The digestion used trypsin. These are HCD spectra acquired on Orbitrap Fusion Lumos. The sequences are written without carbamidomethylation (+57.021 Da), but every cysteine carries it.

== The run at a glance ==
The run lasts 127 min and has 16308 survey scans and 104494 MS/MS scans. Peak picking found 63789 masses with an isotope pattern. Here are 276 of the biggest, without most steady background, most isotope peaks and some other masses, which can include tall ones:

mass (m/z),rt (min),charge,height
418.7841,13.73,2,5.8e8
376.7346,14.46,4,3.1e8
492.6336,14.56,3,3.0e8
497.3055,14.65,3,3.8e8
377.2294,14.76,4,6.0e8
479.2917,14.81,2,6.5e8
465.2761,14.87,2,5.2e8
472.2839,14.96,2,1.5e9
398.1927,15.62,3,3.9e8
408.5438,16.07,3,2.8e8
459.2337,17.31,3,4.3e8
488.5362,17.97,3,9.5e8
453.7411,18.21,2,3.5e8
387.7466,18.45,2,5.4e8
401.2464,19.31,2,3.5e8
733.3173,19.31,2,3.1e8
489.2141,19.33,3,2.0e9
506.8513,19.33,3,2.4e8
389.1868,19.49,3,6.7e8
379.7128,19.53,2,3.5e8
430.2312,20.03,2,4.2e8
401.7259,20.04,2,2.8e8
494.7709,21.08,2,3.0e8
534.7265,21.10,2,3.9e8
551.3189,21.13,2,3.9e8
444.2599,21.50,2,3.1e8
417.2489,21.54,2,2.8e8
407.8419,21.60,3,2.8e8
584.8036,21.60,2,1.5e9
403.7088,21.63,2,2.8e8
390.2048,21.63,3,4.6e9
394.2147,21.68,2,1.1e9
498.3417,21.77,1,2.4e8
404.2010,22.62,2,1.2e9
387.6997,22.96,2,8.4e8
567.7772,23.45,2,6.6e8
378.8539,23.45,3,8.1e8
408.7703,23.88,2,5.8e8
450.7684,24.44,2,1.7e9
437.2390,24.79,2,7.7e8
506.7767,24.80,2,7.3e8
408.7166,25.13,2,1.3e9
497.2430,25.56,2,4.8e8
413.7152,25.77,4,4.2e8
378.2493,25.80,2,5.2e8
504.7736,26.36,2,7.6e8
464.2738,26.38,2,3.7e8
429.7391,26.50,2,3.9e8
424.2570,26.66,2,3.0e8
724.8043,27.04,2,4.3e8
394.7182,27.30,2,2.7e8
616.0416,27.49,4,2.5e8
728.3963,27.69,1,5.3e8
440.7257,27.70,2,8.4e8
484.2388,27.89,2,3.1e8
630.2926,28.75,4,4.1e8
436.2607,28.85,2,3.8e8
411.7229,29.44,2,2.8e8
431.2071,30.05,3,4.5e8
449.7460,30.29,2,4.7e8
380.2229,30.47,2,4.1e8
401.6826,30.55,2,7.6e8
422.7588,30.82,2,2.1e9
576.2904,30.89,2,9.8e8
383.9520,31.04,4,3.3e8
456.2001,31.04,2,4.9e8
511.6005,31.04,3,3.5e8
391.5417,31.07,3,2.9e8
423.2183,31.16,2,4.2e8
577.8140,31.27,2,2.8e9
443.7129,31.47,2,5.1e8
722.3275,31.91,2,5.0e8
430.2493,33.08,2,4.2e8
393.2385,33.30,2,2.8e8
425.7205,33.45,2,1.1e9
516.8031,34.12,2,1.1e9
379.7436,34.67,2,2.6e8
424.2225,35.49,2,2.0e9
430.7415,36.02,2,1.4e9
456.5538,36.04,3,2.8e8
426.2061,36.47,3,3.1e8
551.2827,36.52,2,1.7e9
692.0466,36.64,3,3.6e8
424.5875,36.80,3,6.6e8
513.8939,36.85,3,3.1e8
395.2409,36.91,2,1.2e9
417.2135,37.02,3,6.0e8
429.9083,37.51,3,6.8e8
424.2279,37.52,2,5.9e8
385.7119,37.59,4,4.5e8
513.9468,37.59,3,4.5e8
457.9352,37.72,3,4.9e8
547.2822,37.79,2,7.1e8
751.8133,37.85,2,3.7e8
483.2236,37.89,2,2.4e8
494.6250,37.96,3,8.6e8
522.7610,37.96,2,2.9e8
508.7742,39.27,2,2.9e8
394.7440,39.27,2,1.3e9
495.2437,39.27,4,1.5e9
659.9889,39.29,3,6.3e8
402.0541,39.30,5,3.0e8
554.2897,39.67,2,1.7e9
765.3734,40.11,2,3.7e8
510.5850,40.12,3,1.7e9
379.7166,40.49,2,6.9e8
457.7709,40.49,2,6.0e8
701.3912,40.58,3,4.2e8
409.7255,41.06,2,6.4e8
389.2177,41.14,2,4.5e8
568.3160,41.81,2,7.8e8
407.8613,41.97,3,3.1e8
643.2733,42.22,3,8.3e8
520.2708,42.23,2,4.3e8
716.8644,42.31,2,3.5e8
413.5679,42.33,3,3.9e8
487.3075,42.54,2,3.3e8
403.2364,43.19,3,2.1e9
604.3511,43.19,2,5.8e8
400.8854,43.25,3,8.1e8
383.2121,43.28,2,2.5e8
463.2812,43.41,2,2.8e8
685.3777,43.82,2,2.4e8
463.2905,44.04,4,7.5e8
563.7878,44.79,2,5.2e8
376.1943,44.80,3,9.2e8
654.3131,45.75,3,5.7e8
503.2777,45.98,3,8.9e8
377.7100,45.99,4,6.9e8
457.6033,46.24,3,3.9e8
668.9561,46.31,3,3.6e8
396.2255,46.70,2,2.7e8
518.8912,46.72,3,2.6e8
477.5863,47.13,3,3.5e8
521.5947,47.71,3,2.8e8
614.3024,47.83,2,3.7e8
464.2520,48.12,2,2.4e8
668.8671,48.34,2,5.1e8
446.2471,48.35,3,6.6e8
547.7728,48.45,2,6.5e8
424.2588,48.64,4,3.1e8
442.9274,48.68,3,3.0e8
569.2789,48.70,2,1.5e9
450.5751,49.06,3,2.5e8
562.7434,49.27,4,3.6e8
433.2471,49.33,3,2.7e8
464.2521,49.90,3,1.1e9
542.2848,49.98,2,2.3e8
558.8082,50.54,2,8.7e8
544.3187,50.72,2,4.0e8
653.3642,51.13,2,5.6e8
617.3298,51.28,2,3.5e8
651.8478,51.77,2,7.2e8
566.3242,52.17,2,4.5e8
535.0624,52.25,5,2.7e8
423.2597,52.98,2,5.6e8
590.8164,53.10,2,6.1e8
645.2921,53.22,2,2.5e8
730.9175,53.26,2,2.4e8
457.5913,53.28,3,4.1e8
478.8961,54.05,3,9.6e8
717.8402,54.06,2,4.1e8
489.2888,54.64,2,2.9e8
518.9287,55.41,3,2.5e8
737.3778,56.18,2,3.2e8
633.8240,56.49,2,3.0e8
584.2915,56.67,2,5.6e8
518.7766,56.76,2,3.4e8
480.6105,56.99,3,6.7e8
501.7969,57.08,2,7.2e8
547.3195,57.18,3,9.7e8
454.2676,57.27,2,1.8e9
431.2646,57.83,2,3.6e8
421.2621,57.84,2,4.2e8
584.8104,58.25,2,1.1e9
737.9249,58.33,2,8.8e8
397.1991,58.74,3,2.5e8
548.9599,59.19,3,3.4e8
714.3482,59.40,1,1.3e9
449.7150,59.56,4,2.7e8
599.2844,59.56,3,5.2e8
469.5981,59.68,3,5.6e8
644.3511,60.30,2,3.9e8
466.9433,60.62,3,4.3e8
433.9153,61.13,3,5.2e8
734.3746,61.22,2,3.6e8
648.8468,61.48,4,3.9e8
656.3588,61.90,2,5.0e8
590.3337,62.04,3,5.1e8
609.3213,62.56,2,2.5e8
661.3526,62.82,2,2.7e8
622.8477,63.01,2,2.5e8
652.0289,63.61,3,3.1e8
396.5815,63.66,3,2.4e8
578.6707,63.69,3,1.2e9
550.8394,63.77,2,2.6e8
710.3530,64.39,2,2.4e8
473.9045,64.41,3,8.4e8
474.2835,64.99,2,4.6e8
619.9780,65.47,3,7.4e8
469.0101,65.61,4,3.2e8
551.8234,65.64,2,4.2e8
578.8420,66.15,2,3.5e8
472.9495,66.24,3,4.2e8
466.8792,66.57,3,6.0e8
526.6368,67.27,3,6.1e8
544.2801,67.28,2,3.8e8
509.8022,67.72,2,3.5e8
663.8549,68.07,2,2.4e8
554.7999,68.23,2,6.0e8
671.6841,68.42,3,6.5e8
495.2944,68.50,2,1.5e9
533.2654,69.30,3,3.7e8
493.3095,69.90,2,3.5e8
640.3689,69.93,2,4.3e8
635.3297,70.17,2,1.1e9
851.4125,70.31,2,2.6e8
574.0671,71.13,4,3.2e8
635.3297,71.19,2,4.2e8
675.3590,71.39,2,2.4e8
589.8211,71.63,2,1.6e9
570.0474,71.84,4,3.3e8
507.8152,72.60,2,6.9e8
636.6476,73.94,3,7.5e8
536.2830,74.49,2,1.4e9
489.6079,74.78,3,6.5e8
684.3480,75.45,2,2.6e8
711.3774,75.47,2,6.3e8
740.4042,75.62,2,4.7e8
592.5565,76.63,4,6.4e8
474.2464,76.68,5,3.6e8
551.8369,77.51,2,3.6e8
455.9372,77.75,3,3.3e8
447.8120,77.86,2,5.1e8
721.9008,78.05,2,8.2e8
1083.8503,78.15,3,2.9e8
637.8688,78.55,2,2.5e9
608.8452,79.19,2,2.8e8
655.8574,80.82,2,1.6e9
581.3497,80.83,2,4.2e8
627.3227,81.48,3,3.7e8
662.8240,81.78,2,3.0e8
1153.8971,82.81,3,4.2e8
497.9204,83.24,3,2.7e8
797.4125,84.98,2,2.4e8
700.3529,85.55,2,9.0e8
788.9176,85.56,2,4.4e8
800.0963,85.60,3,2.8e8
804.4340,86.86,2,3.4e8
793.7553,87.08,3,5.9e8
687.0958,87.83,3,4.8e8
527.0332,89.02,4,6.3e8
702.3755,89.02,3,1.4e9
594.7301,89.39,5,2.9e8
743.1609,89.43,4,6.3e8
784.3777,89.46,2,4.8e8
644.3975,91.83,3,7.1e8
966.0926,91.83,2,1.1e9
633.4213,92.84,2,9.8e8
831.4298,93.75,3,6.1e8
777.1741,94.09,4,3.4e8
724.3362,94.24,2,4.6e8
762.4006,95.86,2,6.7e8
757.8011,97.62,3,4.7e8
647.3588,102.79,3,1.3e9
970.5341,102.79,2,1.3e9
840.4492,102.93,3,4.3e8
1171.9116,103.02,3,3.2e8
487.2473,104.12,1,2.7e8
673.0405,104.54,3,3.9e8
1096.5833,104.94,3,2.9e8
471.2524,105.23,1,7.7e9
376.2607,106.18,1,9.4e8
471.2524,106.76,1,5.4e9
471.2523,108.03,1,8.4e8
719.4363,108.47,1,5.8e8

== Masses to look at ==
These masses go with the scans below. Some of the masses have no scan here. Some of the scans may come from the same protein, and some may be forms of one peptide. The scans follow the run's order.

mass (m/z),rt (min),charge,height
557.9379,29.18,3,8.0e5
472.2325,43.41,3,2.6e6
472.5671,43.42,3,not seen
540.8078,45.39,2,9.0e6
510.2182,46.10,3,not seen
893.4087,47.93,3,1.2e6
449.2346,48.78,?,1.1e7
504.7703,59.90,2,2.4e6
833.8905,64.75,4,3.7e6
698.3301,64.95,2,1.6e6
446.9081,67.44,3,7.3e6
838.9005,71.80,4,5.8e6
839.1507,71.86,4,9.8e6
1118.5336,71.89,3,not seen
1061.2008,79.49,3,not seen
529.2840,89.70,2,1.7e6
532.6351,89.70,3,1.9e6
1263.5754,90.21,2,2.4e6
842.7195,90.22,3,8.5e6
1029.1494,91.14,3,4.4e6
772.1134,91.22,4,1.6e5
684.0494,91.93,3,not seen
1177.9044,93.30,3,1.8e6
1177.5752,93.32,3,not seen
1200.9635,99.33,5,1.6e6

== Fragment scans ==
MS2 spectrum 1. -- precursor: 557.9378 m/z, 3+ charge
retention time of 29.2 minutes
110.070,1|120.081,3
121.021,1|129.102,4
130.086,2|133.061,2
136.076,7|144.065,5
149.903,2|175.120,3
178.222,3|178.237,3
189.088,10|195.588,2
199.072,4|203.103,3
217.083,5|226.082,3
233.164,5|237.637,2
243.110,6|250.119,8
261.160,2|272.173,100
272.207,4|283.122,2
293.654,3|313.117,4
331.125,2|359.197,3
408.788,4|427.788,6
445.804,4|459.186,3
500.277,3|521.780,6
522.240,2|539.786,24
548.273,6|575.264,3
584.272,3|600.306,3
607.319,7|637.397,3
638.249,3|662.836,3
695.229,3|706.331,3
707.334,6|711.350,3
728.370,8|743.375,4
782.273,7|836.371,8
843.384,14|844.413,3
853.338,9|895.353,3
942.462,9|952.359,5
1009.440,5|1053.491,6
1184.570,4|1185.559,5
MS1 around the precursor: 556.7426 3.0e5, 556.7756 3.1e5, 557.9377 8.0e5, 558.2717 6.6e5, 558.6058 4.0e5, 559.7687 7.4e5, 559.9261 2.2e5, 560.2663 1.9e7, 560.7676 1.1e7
Peak identities:
175.120  y1 +R
272.173  y2 +P
500.277  y4 +LD
743.375  y6 +DQ
607.319  y10^2
728.370  y12^2 +NQ
217.083  b2 +DT
331.125  b3 +N
459.186  b4 +Q
662.836  y11-NH3^2
199.072  b2-H2O
313.117  b3-H2O
189.088  a2
Candidates:
1. DTNQVDQKDQLDPR (confidence 99%)

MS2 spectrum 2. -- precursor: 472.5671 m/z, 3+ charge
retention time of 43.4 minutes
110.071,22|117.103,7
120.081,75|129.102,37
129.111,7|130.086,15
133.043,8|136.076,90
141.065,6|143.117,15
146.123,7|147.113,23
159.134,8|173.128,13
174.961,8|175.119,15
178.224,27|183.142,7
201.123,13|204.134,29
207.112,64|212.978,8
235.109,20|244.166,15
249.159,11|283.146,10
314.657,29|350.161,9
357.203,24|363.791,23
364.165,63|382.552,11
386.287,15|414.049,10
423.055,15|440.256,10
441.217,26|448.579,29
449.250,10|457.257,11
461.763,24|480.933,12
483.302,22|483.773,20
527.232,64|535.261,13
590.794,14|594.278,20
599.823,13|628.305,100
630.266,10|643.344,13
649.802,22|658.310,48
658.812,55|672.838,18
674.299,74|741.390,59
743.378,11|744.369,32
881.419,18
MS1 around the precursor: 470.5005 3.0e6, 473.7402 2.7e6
Peak identities:
147.113  y1 +K
204.134  y2 +G
364.165  y3 +C
527.232  y4 +Y
674.299  y5 +F
594.278  y9^2
658.310  y10^2 +Q
628.305  b5
314.657  b5^2
741.390  b6 +I
129.102  y1-H2O
130.086  y1-NH3
649.802  y10-NH3^2
120.081  imm. F
133.043  imm. C(cam)
136.076  imm. Y
658.812  y10^2 iso1
Candidates:
1. VQREDIFYCGK isolated at M+1 (confidence 99%)

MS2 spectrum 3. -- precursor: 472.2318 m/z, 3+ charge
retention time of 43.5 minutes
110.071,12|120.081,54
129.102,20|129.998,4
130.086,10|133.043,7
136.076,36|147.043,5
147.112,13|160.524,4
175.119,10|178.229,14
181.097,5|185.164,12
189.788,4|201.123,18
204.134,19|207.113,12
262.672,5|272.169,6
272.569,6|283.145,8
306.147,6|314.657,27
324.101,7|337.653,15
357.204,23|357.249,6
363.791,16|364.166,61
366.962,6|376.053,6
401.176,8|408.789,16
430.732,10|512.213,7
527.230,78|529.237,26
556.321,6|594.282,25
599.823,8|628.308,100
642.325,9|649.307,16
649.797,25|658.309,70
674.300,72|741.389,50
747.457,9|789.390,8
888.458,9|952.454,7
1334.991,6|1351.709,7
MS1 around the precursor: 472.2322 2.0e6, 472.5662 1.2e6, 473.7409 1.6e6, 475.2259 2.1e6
Peak identities:
147.112  y1 +K
204.134  y2 +G
364.166  y3 +C
527.230  y4 +Y
674.300  y5 +F
337.653  y5^2
594.282  y9^2
658.309  y10^2 +Q
628.308  b5
314.657  b5^2
741.389  b6 +I
888.458  b7 +F
129.102  y1-H2O
130.086  y1-NH3
649.307  y10-H2O^2
649.797  y10-NH3^2
306.147  b5-NH3^2
324.101  internal YC
401.176  internal RED
529.237  internal QRED
120.081  imm. F
133.043  imm. C(cam)
136.076  imm. Y
Candidates:
1. VQREDIFYCGK (confidence 99%)

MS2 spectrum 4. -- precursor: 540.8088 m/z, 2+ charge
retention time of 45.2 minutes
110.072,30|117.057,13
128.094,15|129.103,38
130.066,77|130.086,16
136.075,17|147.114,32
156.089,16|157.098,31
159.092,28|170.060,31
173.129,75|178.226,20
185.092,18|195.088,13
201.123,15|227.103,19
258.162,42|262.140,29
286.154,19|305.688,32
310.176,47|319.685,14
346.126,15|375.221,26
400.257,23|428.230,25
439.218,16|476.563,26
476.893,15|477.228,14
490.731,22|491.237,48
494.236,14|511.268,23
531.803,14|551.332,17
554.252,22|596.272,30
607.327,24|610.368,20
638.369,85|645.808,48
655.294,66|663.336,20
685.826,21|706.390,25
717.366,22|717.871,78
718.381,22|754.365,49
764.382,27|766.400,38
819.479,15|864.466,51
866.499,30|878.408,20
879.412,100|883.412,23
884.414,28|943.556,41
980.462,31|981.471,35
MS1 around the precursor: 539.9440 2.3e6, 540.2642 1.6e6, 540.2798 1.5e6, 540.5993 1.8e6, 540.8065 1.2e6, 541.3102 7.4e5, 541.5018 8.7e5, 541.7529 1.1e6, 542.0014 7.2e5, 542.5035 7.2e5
Peak identities:
147.114  y1 +K
262.140  y2 +D
375.221  y3 +L
943.556  y9
195.088  b2 +HG
494.236  b5 +EAV
607.327  b6 +L
706.390  b7 +V
819.479  b8 +L
129.103  y1-H2O
130.086  y1-NH3
531.803  parent-H2O^2
110.072  imm. H
Candidates:
1. HGEAVLVLDK (confidence 90%)

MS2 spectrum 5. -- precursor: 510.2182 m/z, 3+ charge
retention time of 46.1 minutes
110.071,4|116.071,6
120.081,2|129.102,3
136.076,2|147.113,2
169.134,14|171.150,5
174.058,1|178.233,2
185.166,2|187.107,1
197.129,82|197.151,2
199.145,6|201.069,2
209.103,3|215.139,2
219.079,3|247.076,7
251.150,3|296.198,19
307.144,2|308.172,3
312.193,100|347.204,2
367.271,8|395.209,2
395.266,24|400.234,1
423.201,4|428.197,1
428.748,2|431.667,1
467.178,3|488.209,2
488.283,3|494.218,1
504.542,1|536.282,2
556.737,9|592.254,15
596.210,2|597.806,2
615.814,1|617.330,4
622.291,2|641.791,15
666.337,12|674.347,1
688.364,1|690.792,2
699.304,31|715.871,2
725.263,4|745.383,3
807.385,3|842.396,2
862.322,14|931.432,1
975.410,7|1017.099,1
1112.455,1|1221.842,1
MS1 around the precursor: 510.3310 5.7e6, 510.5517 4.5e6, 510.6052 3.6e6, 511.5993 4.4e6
Peak identities:
147.113  y1 +K
307.144  y2 +C
467.178  y3 +C
596.210  y4 +E
725.263  y5 +E
862.322  y6 +H
431.667  y6^2
975.410  y7 +I
488.209  y7^2
1112.455  y8 +H
556.737  y8^2
592.254  y9^2 +A
641.791  y10^2 +V
428.197  y10^3
699.304  y11^2 +D
247.076  b2 +MD
129.102  y1-H2O
690.792  y11-NH3^2
219.079  a2
504.542  parent-NH3^3
308.172  internal VAH
423.201  internal DVAH
110.071  imm. H
Candidates:
1. MDVAHIHEECCK (confidence 99%)

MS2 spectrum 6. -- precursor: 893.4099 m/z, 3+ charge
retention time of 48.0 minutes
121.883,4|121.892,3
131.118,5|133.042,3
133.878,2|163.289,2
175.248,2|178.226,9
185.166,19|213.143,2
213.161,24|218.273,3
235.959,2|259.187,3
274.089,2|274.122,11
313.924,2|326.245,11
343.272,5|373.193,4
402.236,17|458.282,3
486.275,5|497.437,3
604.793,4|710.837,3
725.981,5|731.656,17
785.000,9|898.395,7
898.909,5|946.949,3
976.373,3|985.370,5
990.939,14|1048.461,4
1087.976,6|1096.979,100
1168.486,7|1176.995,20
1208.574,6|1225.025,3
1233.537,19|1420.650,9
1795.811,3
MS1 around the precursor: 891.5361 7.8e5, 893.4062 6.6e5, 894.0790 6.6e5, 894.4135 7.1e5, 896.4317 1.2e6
Peak identities:
402.236  y4
1208.574  y11
604.793  y11^2
1420.650  y13 +PD
710.837  y13^2
1795.811  y16 +SQC
898.395  y16^2
990.939  y18^2 +GQ
1048.461  y19^2 +D
1096.979  y20^2 +P
1176.995  y21^2 +C
785.000  y21^3
1233.537  y22^2 +L
213.161  b2 +VI
326.245  b3 +L
486.275  b4 +C
1087.976  y20-H2O^2
1168.486  y21-NH3^2
1225.025  y22-NH3^2
185.166  a2
458.282  a4
274.122  internal LC
133.042  imm. C(cam)
Candidates:
1. VILCPDGQSQCPDGSTCCKLPTGK (confidence 90%)

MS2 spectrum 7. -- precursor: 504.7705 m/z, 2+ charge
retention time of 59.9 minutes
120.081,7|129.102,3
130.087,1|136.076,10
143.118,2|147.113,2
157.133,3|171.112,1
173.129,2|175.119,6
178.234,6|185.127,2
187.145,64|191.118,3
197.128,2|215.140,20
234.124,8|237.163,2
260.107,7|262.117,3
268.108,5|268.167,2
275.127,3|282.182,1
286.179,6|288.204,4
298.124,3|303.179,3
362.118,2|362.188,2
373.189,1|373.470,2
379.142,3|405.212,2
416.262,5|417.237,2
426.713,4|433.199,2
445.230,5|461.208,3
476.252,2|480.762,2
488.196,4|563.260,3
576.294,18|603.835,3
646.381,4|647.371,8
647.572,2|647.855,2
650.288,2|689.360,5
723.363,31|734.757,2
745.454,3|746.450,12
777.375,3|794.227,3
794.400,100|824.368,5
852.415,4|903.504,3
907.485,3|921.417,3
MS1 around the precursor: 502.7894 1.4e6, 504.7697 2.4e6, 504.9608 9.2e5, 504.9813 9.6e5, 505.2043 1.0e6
Peak identities:
175.119  y1 +R
303.179  y2 +Q
416.262  y3 +L
576.294  y4 +C
723.363  y5 +F
362.188  y5^2
794.400  y6 +A
907.485  y7 +L
215.140  b2 +TL
286.179  b3 +A
777.375  y6-NH3
197.128  b2-H2O
268.167  b3-H2O
187.145  a2
157.133  internal LA-CO
185.127  internal LA
379.142  internal AFC
120.081  imm. F
Candidates:
1. TLAFCLQR (confidence 99%)

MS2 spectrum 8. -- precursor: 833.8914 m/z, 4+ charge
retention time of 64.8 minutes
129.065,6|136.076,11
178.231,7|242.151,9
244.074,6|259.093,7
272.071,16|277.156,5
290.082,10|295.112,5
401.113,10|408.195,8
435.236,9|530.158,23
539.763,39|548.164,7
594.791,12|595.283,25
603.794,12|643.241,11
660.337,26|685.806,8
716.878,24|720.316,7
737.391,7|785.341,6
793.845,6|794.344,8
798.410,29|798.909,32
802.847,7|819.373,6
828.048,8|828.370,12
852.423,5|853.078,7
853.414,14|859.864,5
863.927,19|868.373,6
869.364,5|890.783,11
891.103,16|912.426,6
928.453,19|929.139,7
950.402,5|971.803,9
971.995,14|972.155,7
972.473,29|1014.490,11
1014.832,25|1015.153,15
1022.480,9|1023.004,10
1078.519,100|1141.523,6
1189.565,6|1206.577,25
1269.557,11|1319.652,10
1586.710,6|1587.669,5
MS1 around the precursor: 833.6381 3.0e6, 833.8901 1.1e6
Peak identities:
435.236  y3 +PYR
737.391  y6 +SSK
852.423  y7 +D
1078.519  y9 +PE
539.763  y9^2
1206.577  y10 +Q
603.794  y10^2
1319.652  y11 +I
660.337  y11^2
716.878  y12^2 +L
798.410  y13^2 +Y
863.927  y14^2 +M
928.453  y15^2 +E
1022.480  y17^2 +TS
853.078  y22^3
1014.490  y26^3
290.082  b2 +EC
548.164  b4 +EE
802.847  b14^2
868.373  b15^2 +M
1189.565  y10-NH3
594.791  y10-H2O^2
595.283  y10-NH3^2
272.071  b2-H2O
401.113  b3-H2O
530.158  b4-H2O
643.241  b5-H2O
912.426  b7-H2O
1269.557  b11-H2O
685.806  b12-H2O^2
1587.669  b14-NH3
793.845  b14-H2O^2
794.344  b14-NH3^2
859.864  b15-NH3^2
242.151  internal IQ
259.093  internal EE
277.156  internal YL
295.112  internal MY
408.195  internal MYL
136.076  imm. Y
798.909  y13^2 iso1
853.414  y22^3 iso1
1014.832  y26^3 iso1
Candidates:
1. ECEEIIRNGGETSEMYLIQPEDSSKPYR isolated at M+2 (confidence 99%)

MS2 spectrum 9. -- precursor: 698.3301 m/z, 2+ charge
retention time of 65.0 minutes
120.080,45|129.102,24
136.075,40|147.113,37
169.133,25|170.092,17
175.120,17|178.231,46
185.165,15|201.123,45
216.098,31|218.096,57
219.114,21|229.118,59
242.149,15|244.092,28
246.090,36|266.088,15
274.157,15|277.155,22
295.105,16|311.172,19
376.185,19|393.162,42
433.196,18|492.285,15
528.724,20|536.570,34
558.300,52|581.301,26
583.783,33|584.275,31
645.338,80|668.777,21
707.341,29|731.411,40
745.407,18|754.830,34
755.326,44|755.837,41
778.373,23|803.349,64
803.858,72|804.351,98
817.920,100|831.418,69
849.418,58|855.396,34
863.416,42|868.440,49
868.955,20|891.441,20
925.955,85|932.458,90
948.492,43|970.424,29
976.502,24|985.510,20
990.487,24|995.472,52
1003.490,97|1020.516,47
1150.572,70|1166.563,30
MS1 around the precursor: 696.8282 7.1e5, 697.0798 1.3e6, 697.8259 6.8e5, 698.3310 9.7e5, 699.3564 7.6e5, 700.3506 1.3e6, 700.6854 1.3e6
Peak identities:
175.120  y1 +R
558.300  y5
645.338  y6 +S
831.418  y7 +W
932.458  y8 +T
1003.490  y9 +A
1150.572  y10 +F
246.090  b2 +NM
393.162  b3 +F
218.096  a2
120.080  imm. F
Candidates:
1. NMFATWSPSQAR (confidence 99%)

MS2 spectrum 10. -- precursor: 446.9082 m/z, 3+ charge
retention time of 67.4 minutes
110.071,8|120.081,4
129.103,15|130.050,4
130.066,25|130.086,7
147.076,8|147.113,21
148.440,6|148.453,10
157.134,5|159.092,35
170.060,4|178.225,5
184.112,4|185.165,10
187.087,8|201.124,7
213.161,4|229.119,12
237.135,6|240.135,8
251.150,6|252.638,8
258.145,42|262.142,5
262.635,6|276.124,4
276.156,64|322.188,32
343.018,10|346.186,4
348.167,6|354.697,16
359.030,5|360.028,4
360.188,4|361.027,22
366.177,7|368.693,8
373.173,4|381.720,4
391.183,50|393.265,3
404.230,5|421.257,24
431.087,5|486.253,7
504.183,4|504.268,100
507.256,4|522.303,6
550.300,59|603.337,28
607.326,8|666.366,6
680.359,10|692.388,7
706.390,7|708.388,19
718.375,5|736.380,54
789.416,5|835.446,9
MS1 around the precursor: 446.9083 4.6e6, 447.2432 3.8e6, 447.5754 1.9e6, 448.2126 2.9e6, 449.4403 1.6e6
Peak identities:
147.113  y1 +K
276.156  y2 +E
391.183  y3 +D
504.268  y4 +I
252.638  y4^2
603.337  y5 +V
789.416  y6 +W
322.188  b3 +ALH
421.257  b4 +V
550.300  b5 +E
736.380  b6 +W
368.693  b6^2
835.446  b7 +V
129.103  y1-H2O
130.086  y1-NH3
258.145  y2-H2O
373.173  y3-H2O
486.253  y4-H2O
718.375  b6-H2O
157.134  a2
393.265  a4
522.303  a5
708.388  a6
185.165  internal VI-CO
201.124  internal VE-CO
213.161  internal VI
229.119  internal VE
237.135  internal HV
251.150  internal LH
348.167  internal HVE-H2O
366.177  internal HVE
110.071  imm. H
159.092  imm. W
Candidates:
1. ALHVEWVIDEK (confidence 99%)

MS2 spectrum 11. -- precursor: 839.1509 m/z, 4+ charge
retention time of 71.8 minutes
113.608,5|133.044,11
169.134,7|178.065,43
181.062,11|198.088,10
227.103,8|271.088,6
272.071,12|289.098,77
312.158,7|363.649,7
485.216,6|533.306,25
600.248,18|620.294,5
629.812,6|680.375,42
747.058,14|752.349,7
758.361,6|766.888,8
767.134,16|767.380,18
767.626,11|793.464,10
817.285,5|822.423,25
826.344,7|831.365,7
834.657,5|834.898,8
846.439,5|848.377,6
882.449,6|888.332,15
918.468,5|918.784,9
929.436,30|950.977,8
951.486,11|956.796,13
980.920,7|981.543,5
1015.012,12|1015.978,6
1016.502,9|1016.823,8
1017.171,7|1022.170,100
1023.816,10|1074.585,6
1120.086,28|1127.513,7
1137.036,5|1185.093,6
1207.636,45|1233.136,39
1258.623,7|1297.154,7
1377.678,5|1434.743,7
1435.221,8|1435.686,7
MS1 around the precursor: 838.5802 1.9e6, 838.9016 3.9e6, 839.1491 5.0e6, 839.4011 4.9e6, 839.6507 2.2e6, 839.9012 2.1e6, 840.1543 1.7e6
Peak identities:
533.306  y5
680.375  y6 +F
793.464  y7 +L
981.543  y9 +ST
1207.636  y11 +PE
882.449  y16^2
950.977  y17^2 +H
1015.012  y18^2 +Q
1120.086  y20^2 +PI
747.058  y20^3
1233.136  y22^2 +PE
822.423  y22^3
1297.154  y24^2 +GA
956.796  y26^3 +DC
1022.170  y28^3 +PV
289.098  b2 +CQ
485.216  b4 +PV
600.248  b5 +D
888.332  b8 +CGA
1015.978  b18^2
766.888  y14-H2O^2
767.380  y14-NH3^2
271.088  b2-H2O
272.071  b2-NH3
133.044  a1
834.657  parent-NH3^4
227.103  internal PE
312.158  internal PVD
951.486  y17^2 iso1
Candidates:
1. CQPVDCGAPEPIQHGRVEDPESTLFGSITR isolated at M+1 (confidence 99%)

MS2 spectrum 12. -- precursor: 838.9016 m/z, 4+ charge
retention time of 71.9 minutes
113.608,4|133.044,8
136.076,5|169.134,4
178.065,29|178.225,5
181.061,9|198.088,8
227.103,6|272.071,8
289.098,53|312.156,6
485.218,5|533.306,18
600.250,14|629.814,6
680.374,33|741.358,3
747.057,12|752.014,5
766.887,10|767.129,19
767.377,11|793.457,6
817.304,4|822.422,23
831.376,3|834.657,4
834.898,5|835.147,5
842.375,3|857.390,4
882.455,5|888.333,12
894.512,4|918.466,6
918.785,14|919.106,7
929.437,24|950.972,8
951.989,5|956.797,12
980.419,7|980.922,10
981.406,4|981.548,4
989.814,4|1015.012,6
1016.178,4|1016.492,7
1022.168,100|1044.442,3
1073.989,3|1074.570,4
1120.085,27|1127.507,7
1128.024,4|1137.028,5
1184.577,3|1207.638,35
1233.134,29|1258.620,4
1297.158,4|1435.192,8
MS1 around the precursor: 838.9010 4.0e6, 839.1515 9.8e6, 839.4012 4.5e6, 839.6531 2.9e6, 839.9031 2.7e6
Peak identities:
533.306  y5
680.374  y6 +F
793.457  y7 +L
894.512  y8 +T
981.548  y9 +S
1207.638  y11 +PE
882.455  y16^2
950.972  y17^2 +H
1015.012  y18^2 +Q
1120.085  y20^2 +PI
747.057  y20^3
1233.134  y22^2 +PE
822.422  y22^3
1297.158  y24^2 +GA
918.466  y25^3 +C
956.797  y26^3 +D
989.814  y27^3 +V
1022.168  y28^3 +P
289.098  b2 +CQ
485.218  b4 +PV
600.250  b5 +D
817.304  b7 +CG
888.333  b8 +A
766.887  y14-H2O^2
767.377  y14-NH3^2
272.071  b2-NH3
133.044  a1
834.657  parent-NH3^4
227.103  internal PE
312.156  internal PVD
Candidates:
1. CQPVDCGAPEPIQHGRVEDPESTLFGSITR (confidence 99%)

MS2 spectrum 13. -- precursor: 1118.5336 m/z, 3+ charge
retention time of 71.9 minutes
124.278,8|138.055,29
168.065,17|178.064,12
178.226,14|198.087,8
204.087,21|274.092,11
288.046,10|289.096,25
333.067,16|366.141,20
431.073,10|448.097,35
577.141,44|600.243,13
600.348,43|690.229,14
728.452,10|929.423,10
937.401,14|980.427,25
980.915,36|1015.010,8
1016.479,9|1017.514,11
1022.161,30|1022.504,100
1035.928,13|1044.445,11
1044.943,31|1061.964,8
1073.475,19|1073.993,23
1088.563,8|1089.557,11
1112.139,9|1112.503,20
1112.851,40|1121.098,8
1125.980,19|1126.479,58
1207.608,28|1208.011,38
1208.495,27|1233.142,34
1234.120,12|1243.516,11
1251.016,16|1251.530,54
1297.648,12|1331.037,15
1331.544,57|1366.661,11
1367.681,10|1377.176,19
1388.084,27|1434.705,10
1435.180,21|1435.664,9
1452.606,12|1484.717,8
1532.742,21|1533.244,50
Peak identities:
1207.608  y11
1015.010  y18^2
1233.142  y22^2
1377.176  y25^2 +CGA
1434.705  y26^2 +D
1532.742  y28^2 +PV
1022.161  y28^3
289.096  b2 +CQ
600.243  b5 +PVD
1452.606  b13
1073.475  b19^2
1112.503  parent-NH3^3
1022.504  y28^3 iso1
1533.244  y28^2 iso1
Candidates:
1. CQPVDCGAPEPIQHGRVEDPESTLFGSITR isolated at M+1 (confidence 60%)

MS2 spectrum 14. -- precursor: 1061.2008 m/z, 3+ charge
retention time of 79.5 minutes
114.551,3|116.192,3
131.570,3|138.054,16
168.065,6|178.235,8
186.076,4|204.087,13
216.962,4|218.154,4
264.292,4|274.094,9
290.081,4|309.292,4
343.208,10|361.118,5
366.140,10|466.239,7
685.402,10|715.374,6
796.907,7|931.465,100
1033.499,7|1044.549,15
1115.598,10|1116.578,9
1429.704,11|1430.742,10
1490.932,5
Peak identities:
343.208  y3 +PAR
931.465  y9
466.239  y9^2
1044.549  y10 +L
1115.598  y11 +A
685.402  b6
1429.704  b14
715.374  b14^2
796.907  b15^2 +Y
1033.499  b19^2
290.081  internal CE
361.118  internal CEA
Candidates:
1. RLTISNPTSSDTGVYICEAALPGSAFEPAR isolated at M+1 (confidence 60%)

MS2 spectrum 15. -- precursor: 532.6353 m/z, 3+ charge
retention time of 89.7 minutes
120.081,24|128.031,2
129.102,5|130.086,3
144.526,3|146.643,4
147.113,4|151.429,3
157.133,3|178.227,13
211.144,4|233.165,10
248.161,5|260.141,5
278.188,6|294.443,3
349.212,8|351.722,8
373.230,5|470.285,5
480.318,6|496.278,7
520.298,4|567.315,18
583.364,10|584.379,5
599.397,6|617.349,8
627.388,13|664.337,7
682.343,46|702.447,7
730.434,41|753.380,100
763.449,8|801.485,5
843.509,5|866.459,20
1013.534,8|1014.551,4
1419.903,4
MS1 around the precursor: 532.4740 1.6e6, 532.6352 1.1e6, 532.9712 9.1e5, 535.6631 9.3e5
Peak identities:
147.113  y1 +K
248.161  y2 +T
349.212  y3 +T
496.278  y4 +F
567.315  y5 +A
682.343  y6 +D
753.380  y7 +A
866.459  y8 +I
1013.534  y9 +F
260.141  b2 +MK
373.230  b3 +L
470.285  b4 +P
583.364  b5 +I
730.434  b6 +F
843.509  b7 +I
129.102  y1-H2O
130.086  y1-NH3
664.337  y6-H2O
211.144  internal LP
120.081  imm. F
Candidates:
1. MKLPIFIADAFTTK (confidence 99%)

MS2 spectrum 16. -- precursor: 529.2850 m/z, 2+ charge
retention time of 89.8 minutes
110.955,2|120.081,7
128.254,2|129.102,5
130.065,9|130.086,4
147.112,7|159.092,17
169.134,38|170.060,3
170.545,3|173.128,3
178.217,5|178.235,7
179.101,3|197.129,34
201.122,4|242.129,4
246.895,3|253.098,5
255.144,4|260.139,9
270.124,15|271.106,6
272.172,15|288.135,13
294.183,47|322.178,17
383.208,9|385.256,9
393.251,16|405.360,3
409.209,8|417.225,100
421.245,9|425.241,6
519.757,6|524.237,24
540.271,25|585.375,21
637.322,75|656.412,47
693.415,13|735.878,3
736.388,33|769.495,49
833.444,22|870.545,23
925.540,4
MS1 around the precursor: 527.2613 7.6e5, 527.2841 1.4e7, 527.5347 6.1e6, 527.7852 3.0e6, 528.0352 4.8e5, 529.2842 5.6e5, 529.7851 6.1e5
Peak identities:
147.112  y1 +K
294.183  y2 +F
409.209  y3 +D
524.237  y4 +D
637.322  y5 +L
736.388  y6 +V
833.444  y7 +P
417.225  y7^2
322.178  b3 +(pyro)-QLP
421.245  b4 +V
129.102  y1-H2O
130.086  y1-NH3
197.129  a2
393.251  a4
425.241  internal PVLD
540.271  internal PVLDD
120.081  imm. F
Candidates:
1. (pyro)-QLPVLDDFK (confidence 99%)
Further peaks fit a co-eluting peptide: WTIASLIPR, charge 2, m/z 528.82; its peaks: y2 272.172, b2 288.135, y3 385.256, y5 585.375, y6 656.412, y7 769.495, y8 870.545

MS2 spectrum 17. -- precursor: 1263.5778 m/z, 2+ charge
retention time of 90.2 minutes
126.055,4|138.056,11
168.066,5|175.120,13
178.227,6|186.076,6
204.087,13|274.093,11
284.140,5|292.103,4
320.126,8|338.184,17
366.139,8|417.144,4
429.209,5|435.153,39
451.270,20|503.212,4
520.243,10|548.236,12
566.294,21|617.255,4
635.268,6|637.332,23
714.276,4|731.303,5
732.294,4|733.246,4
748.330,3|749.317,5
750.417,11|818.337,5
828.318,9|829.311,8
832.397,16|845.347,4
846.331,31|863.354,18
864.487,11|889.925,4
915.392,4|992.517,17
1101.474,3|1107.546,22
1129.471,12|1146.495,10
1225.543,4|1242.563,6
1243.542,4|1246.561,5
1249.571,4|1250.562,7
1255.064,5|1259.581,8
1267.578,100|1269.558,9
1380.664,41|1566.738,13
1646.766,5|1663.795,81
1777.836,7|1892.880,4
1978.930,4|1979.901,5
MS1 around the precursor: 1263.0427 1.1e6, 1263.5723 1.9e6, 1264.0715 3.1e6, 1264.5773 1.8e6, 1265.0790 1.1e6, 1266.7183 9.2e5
Peak identities:
175.120  y1 +R
338.184  y2 +Y
451.270  y3 +L
566.294  y4 +D
637.332  y5 +A
750.417  y6 +L
992.517  y8 +QN
1107.546  y9 +D
1267.578  y10 +C
1380.664  y11 +I
1566.738  y12 +W
1663.795  y13 +P
832.397  y13^2
1777.836  y14 +N
1978.930  y16 +SN
320.126  b3 +DGF
435.153  b4 +D
548.236  b5 +I
635.268  b6 +S
749.317  b7 +N
863.354  b8 +N
1146.495  b10 +PW
1259.581  b11 +I
1249.571  y10-H2O
1250.562  y10-NH3
1646.766  y13-NH3
417.144  b4-H2O
617.255  b6-H2O
731.303  b7-H2O
732.294  b7-NH3
845.347  b8-H2O
846.331  b8-NH3
1129.471  b10-NH3
1242.563  b11-NH3
520.243  a5
1255.064  parent-NH3^2
284.140  internal PW
429.209  internal ISNN
Candidates:
1. DGFDISNNPWICDQNLADLYR (confidence 99%)

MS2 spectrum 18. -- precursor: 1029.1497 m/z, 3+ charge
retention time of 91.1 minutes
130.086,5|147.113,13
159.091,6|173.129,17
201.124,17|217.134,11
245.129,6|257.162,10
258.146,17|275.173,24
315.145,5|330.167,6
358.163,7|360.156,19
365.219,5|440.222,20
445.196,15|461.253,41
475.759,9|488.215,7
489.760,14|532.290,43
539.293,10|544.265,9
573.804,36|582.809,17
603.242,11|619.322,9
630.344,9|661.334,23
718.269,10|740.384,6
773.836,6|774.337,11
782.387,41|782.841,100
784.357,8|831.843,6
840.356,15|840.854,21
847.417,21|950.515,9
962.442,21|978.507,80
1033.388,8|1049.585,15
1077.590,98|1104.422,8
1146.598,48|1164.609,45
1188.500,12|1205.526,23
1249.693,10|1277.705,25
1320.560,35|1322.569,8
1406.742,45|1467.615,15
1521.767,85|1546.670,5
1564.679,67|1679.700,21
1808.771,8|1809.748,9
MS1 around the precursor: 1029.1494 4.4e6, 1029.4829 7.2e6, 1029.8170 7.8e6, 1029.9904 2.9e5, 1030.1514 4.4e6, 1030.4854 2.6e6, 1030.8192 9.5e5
Peak identities:
147.113  y1 +K
275.173  y2 +Q
461.253  y3 +W
532.290  y4 +A
661.334  y5 +E
847.417  y6 +W
962.442  y7 +D
1205.526  y9 +QD
1320.560  y10 +D
1467.615  y11 +F
1564.679  y12 +P
782.841  y12^2
1679.700  y13 +D
840.356  y13^2
619.322  b5
782.387  b6 +Y
440.222  b7^2 +P
978.507  b8 +V
489.760  b8^2
539.293  b9^2 +V
1164.609  b10 +S
582.809  b10^2
1277.705  b11 +I
1406.742  b12 +E
1521.767  b13 +D
130.086  y1-NH3
257.162  y2-H2O
258.146  y2-NH3
1188.500  y9-NH3
1546.670  y12-H2O
773.836  y12-H2O^2
774.337  y12-NH3^2
831.843  y13-NH3^2
1146.598  b10-H2O
573.804  b10-H2O^2
630.344  b11-H2O^2
950.515  a8
1249.693  a11
173.129  internal SI-CO
201.124  internal SI
217.134  internal PF-CO
245.129  internal PF
315.145  internal WQ
330.167  internal SIE
358.163  internal IED
360.156  internal DPF
445.196  internal SIED
488.215  internal PFDQ
603.242  internal PFDQD
718.269  internal PFDQDD
159.091  imm. W
840.854  y13^2 iso1
Candidates:
1. SFIRDYPVVSIEDPFDQDDWEAWQK (confidence 99%)

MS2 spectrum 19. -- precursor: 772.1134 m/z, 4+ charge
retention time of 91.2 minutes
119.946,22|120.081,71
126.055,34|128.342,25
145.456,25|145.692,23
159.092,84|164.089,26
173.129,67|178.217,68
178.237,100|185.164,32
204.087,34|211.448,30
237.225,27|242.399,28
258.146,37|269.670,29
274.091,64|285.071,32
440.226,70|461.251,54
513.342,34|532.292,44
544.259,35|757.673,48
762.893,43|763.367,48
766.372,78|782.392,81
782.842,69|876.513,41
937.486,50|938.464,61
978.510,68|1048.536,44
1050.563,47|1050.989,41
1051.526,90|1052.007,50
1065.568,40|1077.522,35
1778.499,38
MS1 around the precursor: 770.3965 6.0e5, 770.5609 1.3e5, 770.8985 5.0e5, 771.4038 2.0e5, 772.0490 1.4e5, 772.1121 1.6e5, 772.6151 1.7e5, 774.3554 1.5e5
Same neutral mass as scan 18, at another charge and at about the same time. Shared peaks include that scan's b6, b7^2, b8, y3, y4 and y12^2.
Peak identities:
461.251  y3 +WQK
532.292  y4 +A
782.842  y12^2
782.392  b6
440.226  b7^2 +P
978.510  b8 +V
258.146  y2-NH3
120.081  imm. F
159.092  imm. W
Candidates:
1. SFIRDYPVVSIEDPFDQDDWEAWQK (confidence 90%)

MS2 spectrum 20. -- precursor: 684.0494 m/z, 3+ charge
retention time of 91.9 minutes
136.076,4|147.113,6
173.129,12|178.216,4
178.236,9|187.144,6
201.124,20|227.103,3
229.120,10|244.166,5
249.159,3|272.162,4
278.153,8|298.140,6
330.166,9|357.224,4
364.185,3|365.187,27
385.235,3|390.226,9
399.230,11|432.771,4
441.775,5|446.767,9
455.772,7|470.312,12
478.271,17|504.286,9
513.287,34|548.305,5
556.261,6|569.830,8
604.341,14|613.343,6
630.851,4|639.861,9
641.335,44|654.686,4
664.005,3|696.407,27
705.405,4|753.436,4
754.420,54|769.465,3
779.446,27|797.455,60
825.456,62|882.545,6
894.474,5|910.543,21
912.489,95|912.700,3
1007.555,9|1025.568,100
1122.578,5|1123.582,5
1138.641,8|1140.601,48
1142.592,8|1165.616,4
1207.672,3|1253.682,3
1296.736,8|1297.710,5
Peak identities:
147.113  y1 +K
278.153  y2 +M
365.187  y3 +S
478.271  y4 +L
641.335  y5 +Y
754.420  y6 +L
825.456  y7 +A
912.489  y8 +S
1140.601  y10 +DL
1253.682  y11 +I
201.124  b2 +SI
357.224  b3 +R
470.312  b4 +L
696.407  b6 +PE
797.455  b7 +T
399.230  b7^2
910.543  b8 +I
455.772  b8^2
1025.568  b9 +D
513.287  b9^2
1138.641  b10 +L
569.830  b10^2
613.343  b11^2 +S
705.405  b13^2 +AL
894.474  y8-H2O
1122.578  y10-H2O
1123.582  y10-NH3
779.446  b7-H2O
390.226  b7-H2O^2
446.767  b8-H2O^2
1007.555  b9-H2O
504.286  b9-H2O^2
1207.672  b11-H2O
604.341  b11-H2O^2
639.861  b12-H2O^2
173.129  a2
769.465  a7
882.545  a8
227.103  internal PE
229.120  internal ID
272.162  internal LSA
330.166  internal TID
364.185  internal YLS
556.261  internal PETID
136.076  imm. Y
Candidates:
1. SIRLPETIDLSALYLSMK (confidence 99%)

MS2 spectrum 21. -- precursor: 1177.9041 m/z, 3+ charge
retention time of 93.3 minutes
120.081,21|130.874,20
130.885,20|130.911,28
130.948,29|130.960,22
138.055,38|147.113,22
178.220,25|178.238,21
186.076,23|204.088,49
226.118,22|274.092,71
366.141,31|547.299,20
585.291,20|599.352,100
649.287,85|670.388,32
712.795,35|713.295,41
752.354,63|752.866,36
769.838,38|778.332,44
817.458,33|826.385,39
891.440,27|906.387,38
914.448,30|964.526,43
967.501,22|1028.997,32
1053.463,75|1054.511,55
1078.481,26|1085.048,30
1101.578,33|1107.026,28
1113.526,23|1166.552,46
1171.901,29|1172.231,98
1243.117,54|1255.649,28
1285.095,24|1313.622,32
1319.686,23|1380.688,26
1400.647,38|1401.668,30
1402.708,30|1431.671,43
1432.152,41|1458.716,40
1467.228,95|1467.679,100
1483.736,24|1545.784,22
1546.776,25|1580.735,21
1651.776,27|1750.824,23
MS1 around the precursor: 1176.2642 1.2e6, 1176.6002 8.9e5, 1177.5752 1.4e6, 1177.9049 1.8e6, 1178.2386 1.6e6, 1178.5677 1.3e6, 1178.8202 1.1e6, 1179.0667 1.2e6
Peak identities:
147.113  y1 +K
599.352  y5
670.388  y6 +A
817.458  y7 +F
964.526  y8 +F
1101.578  y9 +H
1319.686  y11 +FA
891.440  y15^2
1078.481  b9
712.795  b12^2 +ACD
120.081  imm. F
713.295  b12^2 iso1
Candidates:
1. VTYDVNRDDACDLLVANNYFAHFFAPQNLK isolated at M+1 (confidence 90%)

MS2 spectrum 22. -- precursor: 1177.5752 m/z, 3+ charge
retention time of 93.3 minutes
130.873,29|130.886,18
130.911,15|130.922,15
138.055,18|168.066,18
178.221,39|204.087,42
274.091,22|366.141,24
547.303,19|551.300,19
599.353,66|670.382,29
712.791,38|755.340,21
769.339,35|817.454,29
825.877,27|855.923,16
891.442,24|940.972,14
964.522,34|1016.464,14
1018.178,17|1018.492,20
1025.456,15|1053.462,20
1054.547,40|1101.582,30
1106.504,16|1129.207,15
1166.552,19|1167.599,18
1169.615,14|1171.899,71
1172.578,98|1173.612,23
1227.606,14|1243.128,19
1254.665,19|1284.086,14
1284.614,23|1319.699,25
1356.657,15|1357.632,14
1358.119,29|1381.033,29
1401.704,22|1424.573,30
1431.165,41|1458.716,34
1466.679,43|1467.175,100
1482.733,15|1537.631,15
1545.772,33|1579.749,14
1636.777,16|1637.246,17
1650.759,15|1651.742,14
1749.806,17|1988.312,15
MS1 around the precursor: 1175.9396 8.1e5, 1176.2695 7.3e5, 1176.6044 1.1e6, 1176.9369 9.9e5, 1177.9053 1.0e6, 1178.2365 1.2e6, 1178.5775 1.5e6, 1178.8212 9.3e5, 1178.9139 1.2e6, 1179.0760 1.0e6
Peak identities:
599.353  y5
670.382  y6 +A
817.454  y7 +F
964.522  y8 +F
1101.582  y9 +H
551.300  y9^2
1319.699  y11 +FA
1482.733  y12 +Y
855.923  y14^2 +NN
891.442  y15^2 +A
940.972  y16^2 +V
1284.614  y22^2
1424.573  b12
712.791  b12^2
1537.631  b13 +L
769.339  b13^2
1650.759  b14 +L
825.877  b14^2
1749.806  b15 +V
1106.504  b19^2
1284.086  b22^2 +FAH
1357.632  b23^2 +F
1431.165  b24^2 +F
1466.679  b25^2 +A
1579.749  y13-NH3
1016.464  b18-NH3^2
1171.899  parent-NH3^3
1467.175  b25^2 iso1
Candidates:
1. VTYDVNRDDACDLLVANNYFAHFFAPQNLK (confidence 90%)

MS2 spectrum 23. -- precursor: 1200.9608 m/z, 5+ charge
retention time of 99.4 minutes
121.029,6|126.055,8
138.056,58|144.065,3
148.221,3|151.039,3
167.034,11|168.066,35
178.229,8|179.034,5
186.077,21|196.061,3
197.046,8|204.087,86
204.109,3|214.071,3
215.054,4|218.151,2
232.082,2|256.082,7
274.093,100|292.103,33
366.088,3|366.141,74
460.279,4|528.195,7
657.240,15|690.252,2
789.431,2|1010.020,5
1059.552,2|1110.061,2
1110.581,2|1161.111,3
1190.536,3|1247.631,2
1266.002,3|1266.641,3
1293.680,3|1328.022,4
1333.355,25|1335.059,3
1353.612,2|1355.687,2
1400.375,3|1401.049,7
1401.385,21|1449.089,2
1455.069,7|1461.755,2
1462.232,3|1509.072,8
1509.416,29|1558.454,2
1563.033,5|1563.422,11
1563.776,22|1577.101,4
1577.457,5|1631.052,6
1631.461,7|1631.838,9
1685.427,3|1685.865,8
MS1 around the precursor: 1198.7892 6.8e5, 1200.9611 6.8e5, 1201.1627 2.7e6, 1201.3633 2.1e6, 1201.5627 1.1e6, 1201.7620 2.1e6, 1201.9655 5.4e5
Peak identities:
218.151  y2 +AK
460.279  y4 +LE
789.431  y7 +LTD
1010.020  y18^2
1059.552  y19^2 +V
1110.061  y20^2 +T
1293.680  b11
138.056  oxonium HexNAc fragment
144.065  oxonium HexNAc fragment
168.066  oxonium HexNAc-2H2O
186.077  oxonium HexNAc-H2O
204.087  oxonium HexNAc
274.093  oxonium NeuAc-H2O
292.103  oxonium NeuAc
366.141  oxonium HexHexNAc
528.195  oxonium Hex2HexNAc
657.240  oxonium HexHexNAcNeuAc
1333.355  Y1^3
1401.049  Y2^3
1455.069  Y3^3
1509.072  Y4^3
1401.385  Y2^3 iso1
1509.416  Y4^3 iso1
Candidates:
1. VCVLLNHLN(HexNAc4Hex5NeuAc2)ETVALTVTLESETEGRNLLTDLEAK isolated at M+1 (confidence 90%)

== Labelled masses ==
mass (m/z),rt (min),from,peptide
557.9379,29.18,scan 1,DTNQVDQKDQLDPR
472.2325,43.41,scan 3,VQREDIFYCGK
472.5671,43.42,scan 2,VQREDIFYCGK isolated at M+1
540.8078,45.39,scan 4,HGEAVLVLDK
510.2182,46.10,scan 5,MDVAHIHEECCK
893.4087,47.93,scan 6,VILCPDGQSQCPDGSTCCKLPTGK
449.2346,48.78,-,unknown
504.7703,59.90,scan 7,TLAFCLQR
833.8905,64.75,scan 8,ECEEIIRNGGETSEMYLIQPEDSSKPYR isolated at M+2
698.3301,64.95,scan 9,NMFATWSPSQAR
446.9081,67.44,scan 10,ALHVEWVIDEK
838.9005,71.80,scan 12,CQPVDCGAPEPIQHGRVEDPESTLFGSITR
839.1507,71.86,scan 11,CQPVDCGAPEPIQHGRVEDPESTLFGSITR isolated at M+1
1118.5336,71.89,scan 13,CQPVDCGAPEPIQHGRVEDPESTLFGSITR isolated at M+1 (uncertain)
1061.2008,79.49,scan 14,RLTISNPTSSDTGVYICEAALPGSAFEPAR isolated at M+1 (uncertain)
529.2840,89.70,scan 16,(pyro)-QLPVLDDFK
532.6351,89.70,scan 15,MKLPIFIADAFTTK
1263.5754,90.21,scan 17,DGFDISNNPWICDQNLADLYR
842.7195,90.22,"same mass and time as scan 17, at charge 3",DGFDISNNPWICDQNLADLYR
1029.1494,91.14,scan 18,SFIRDYPVVSIEDPFDQDDWEAWQK
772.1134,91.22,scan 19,SFIRDYPVVSIEDPFDQDDWEAWQK
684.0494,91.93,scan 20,SIRLPETIDLSALYLSMK
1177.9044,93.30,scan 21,VTYDVNRDDACDLLVANNYFAHFFAPQNLK isolated at M+1
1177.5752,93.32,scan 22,VTYDVNRDDACDLLVANNYFAHFFAPQNLK
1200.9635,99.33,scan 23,VCVLLNHLN(HexNAc4Hex5NeuAc2)ETVALTVTLESETEGRNLLTDLEAK isolated at M+1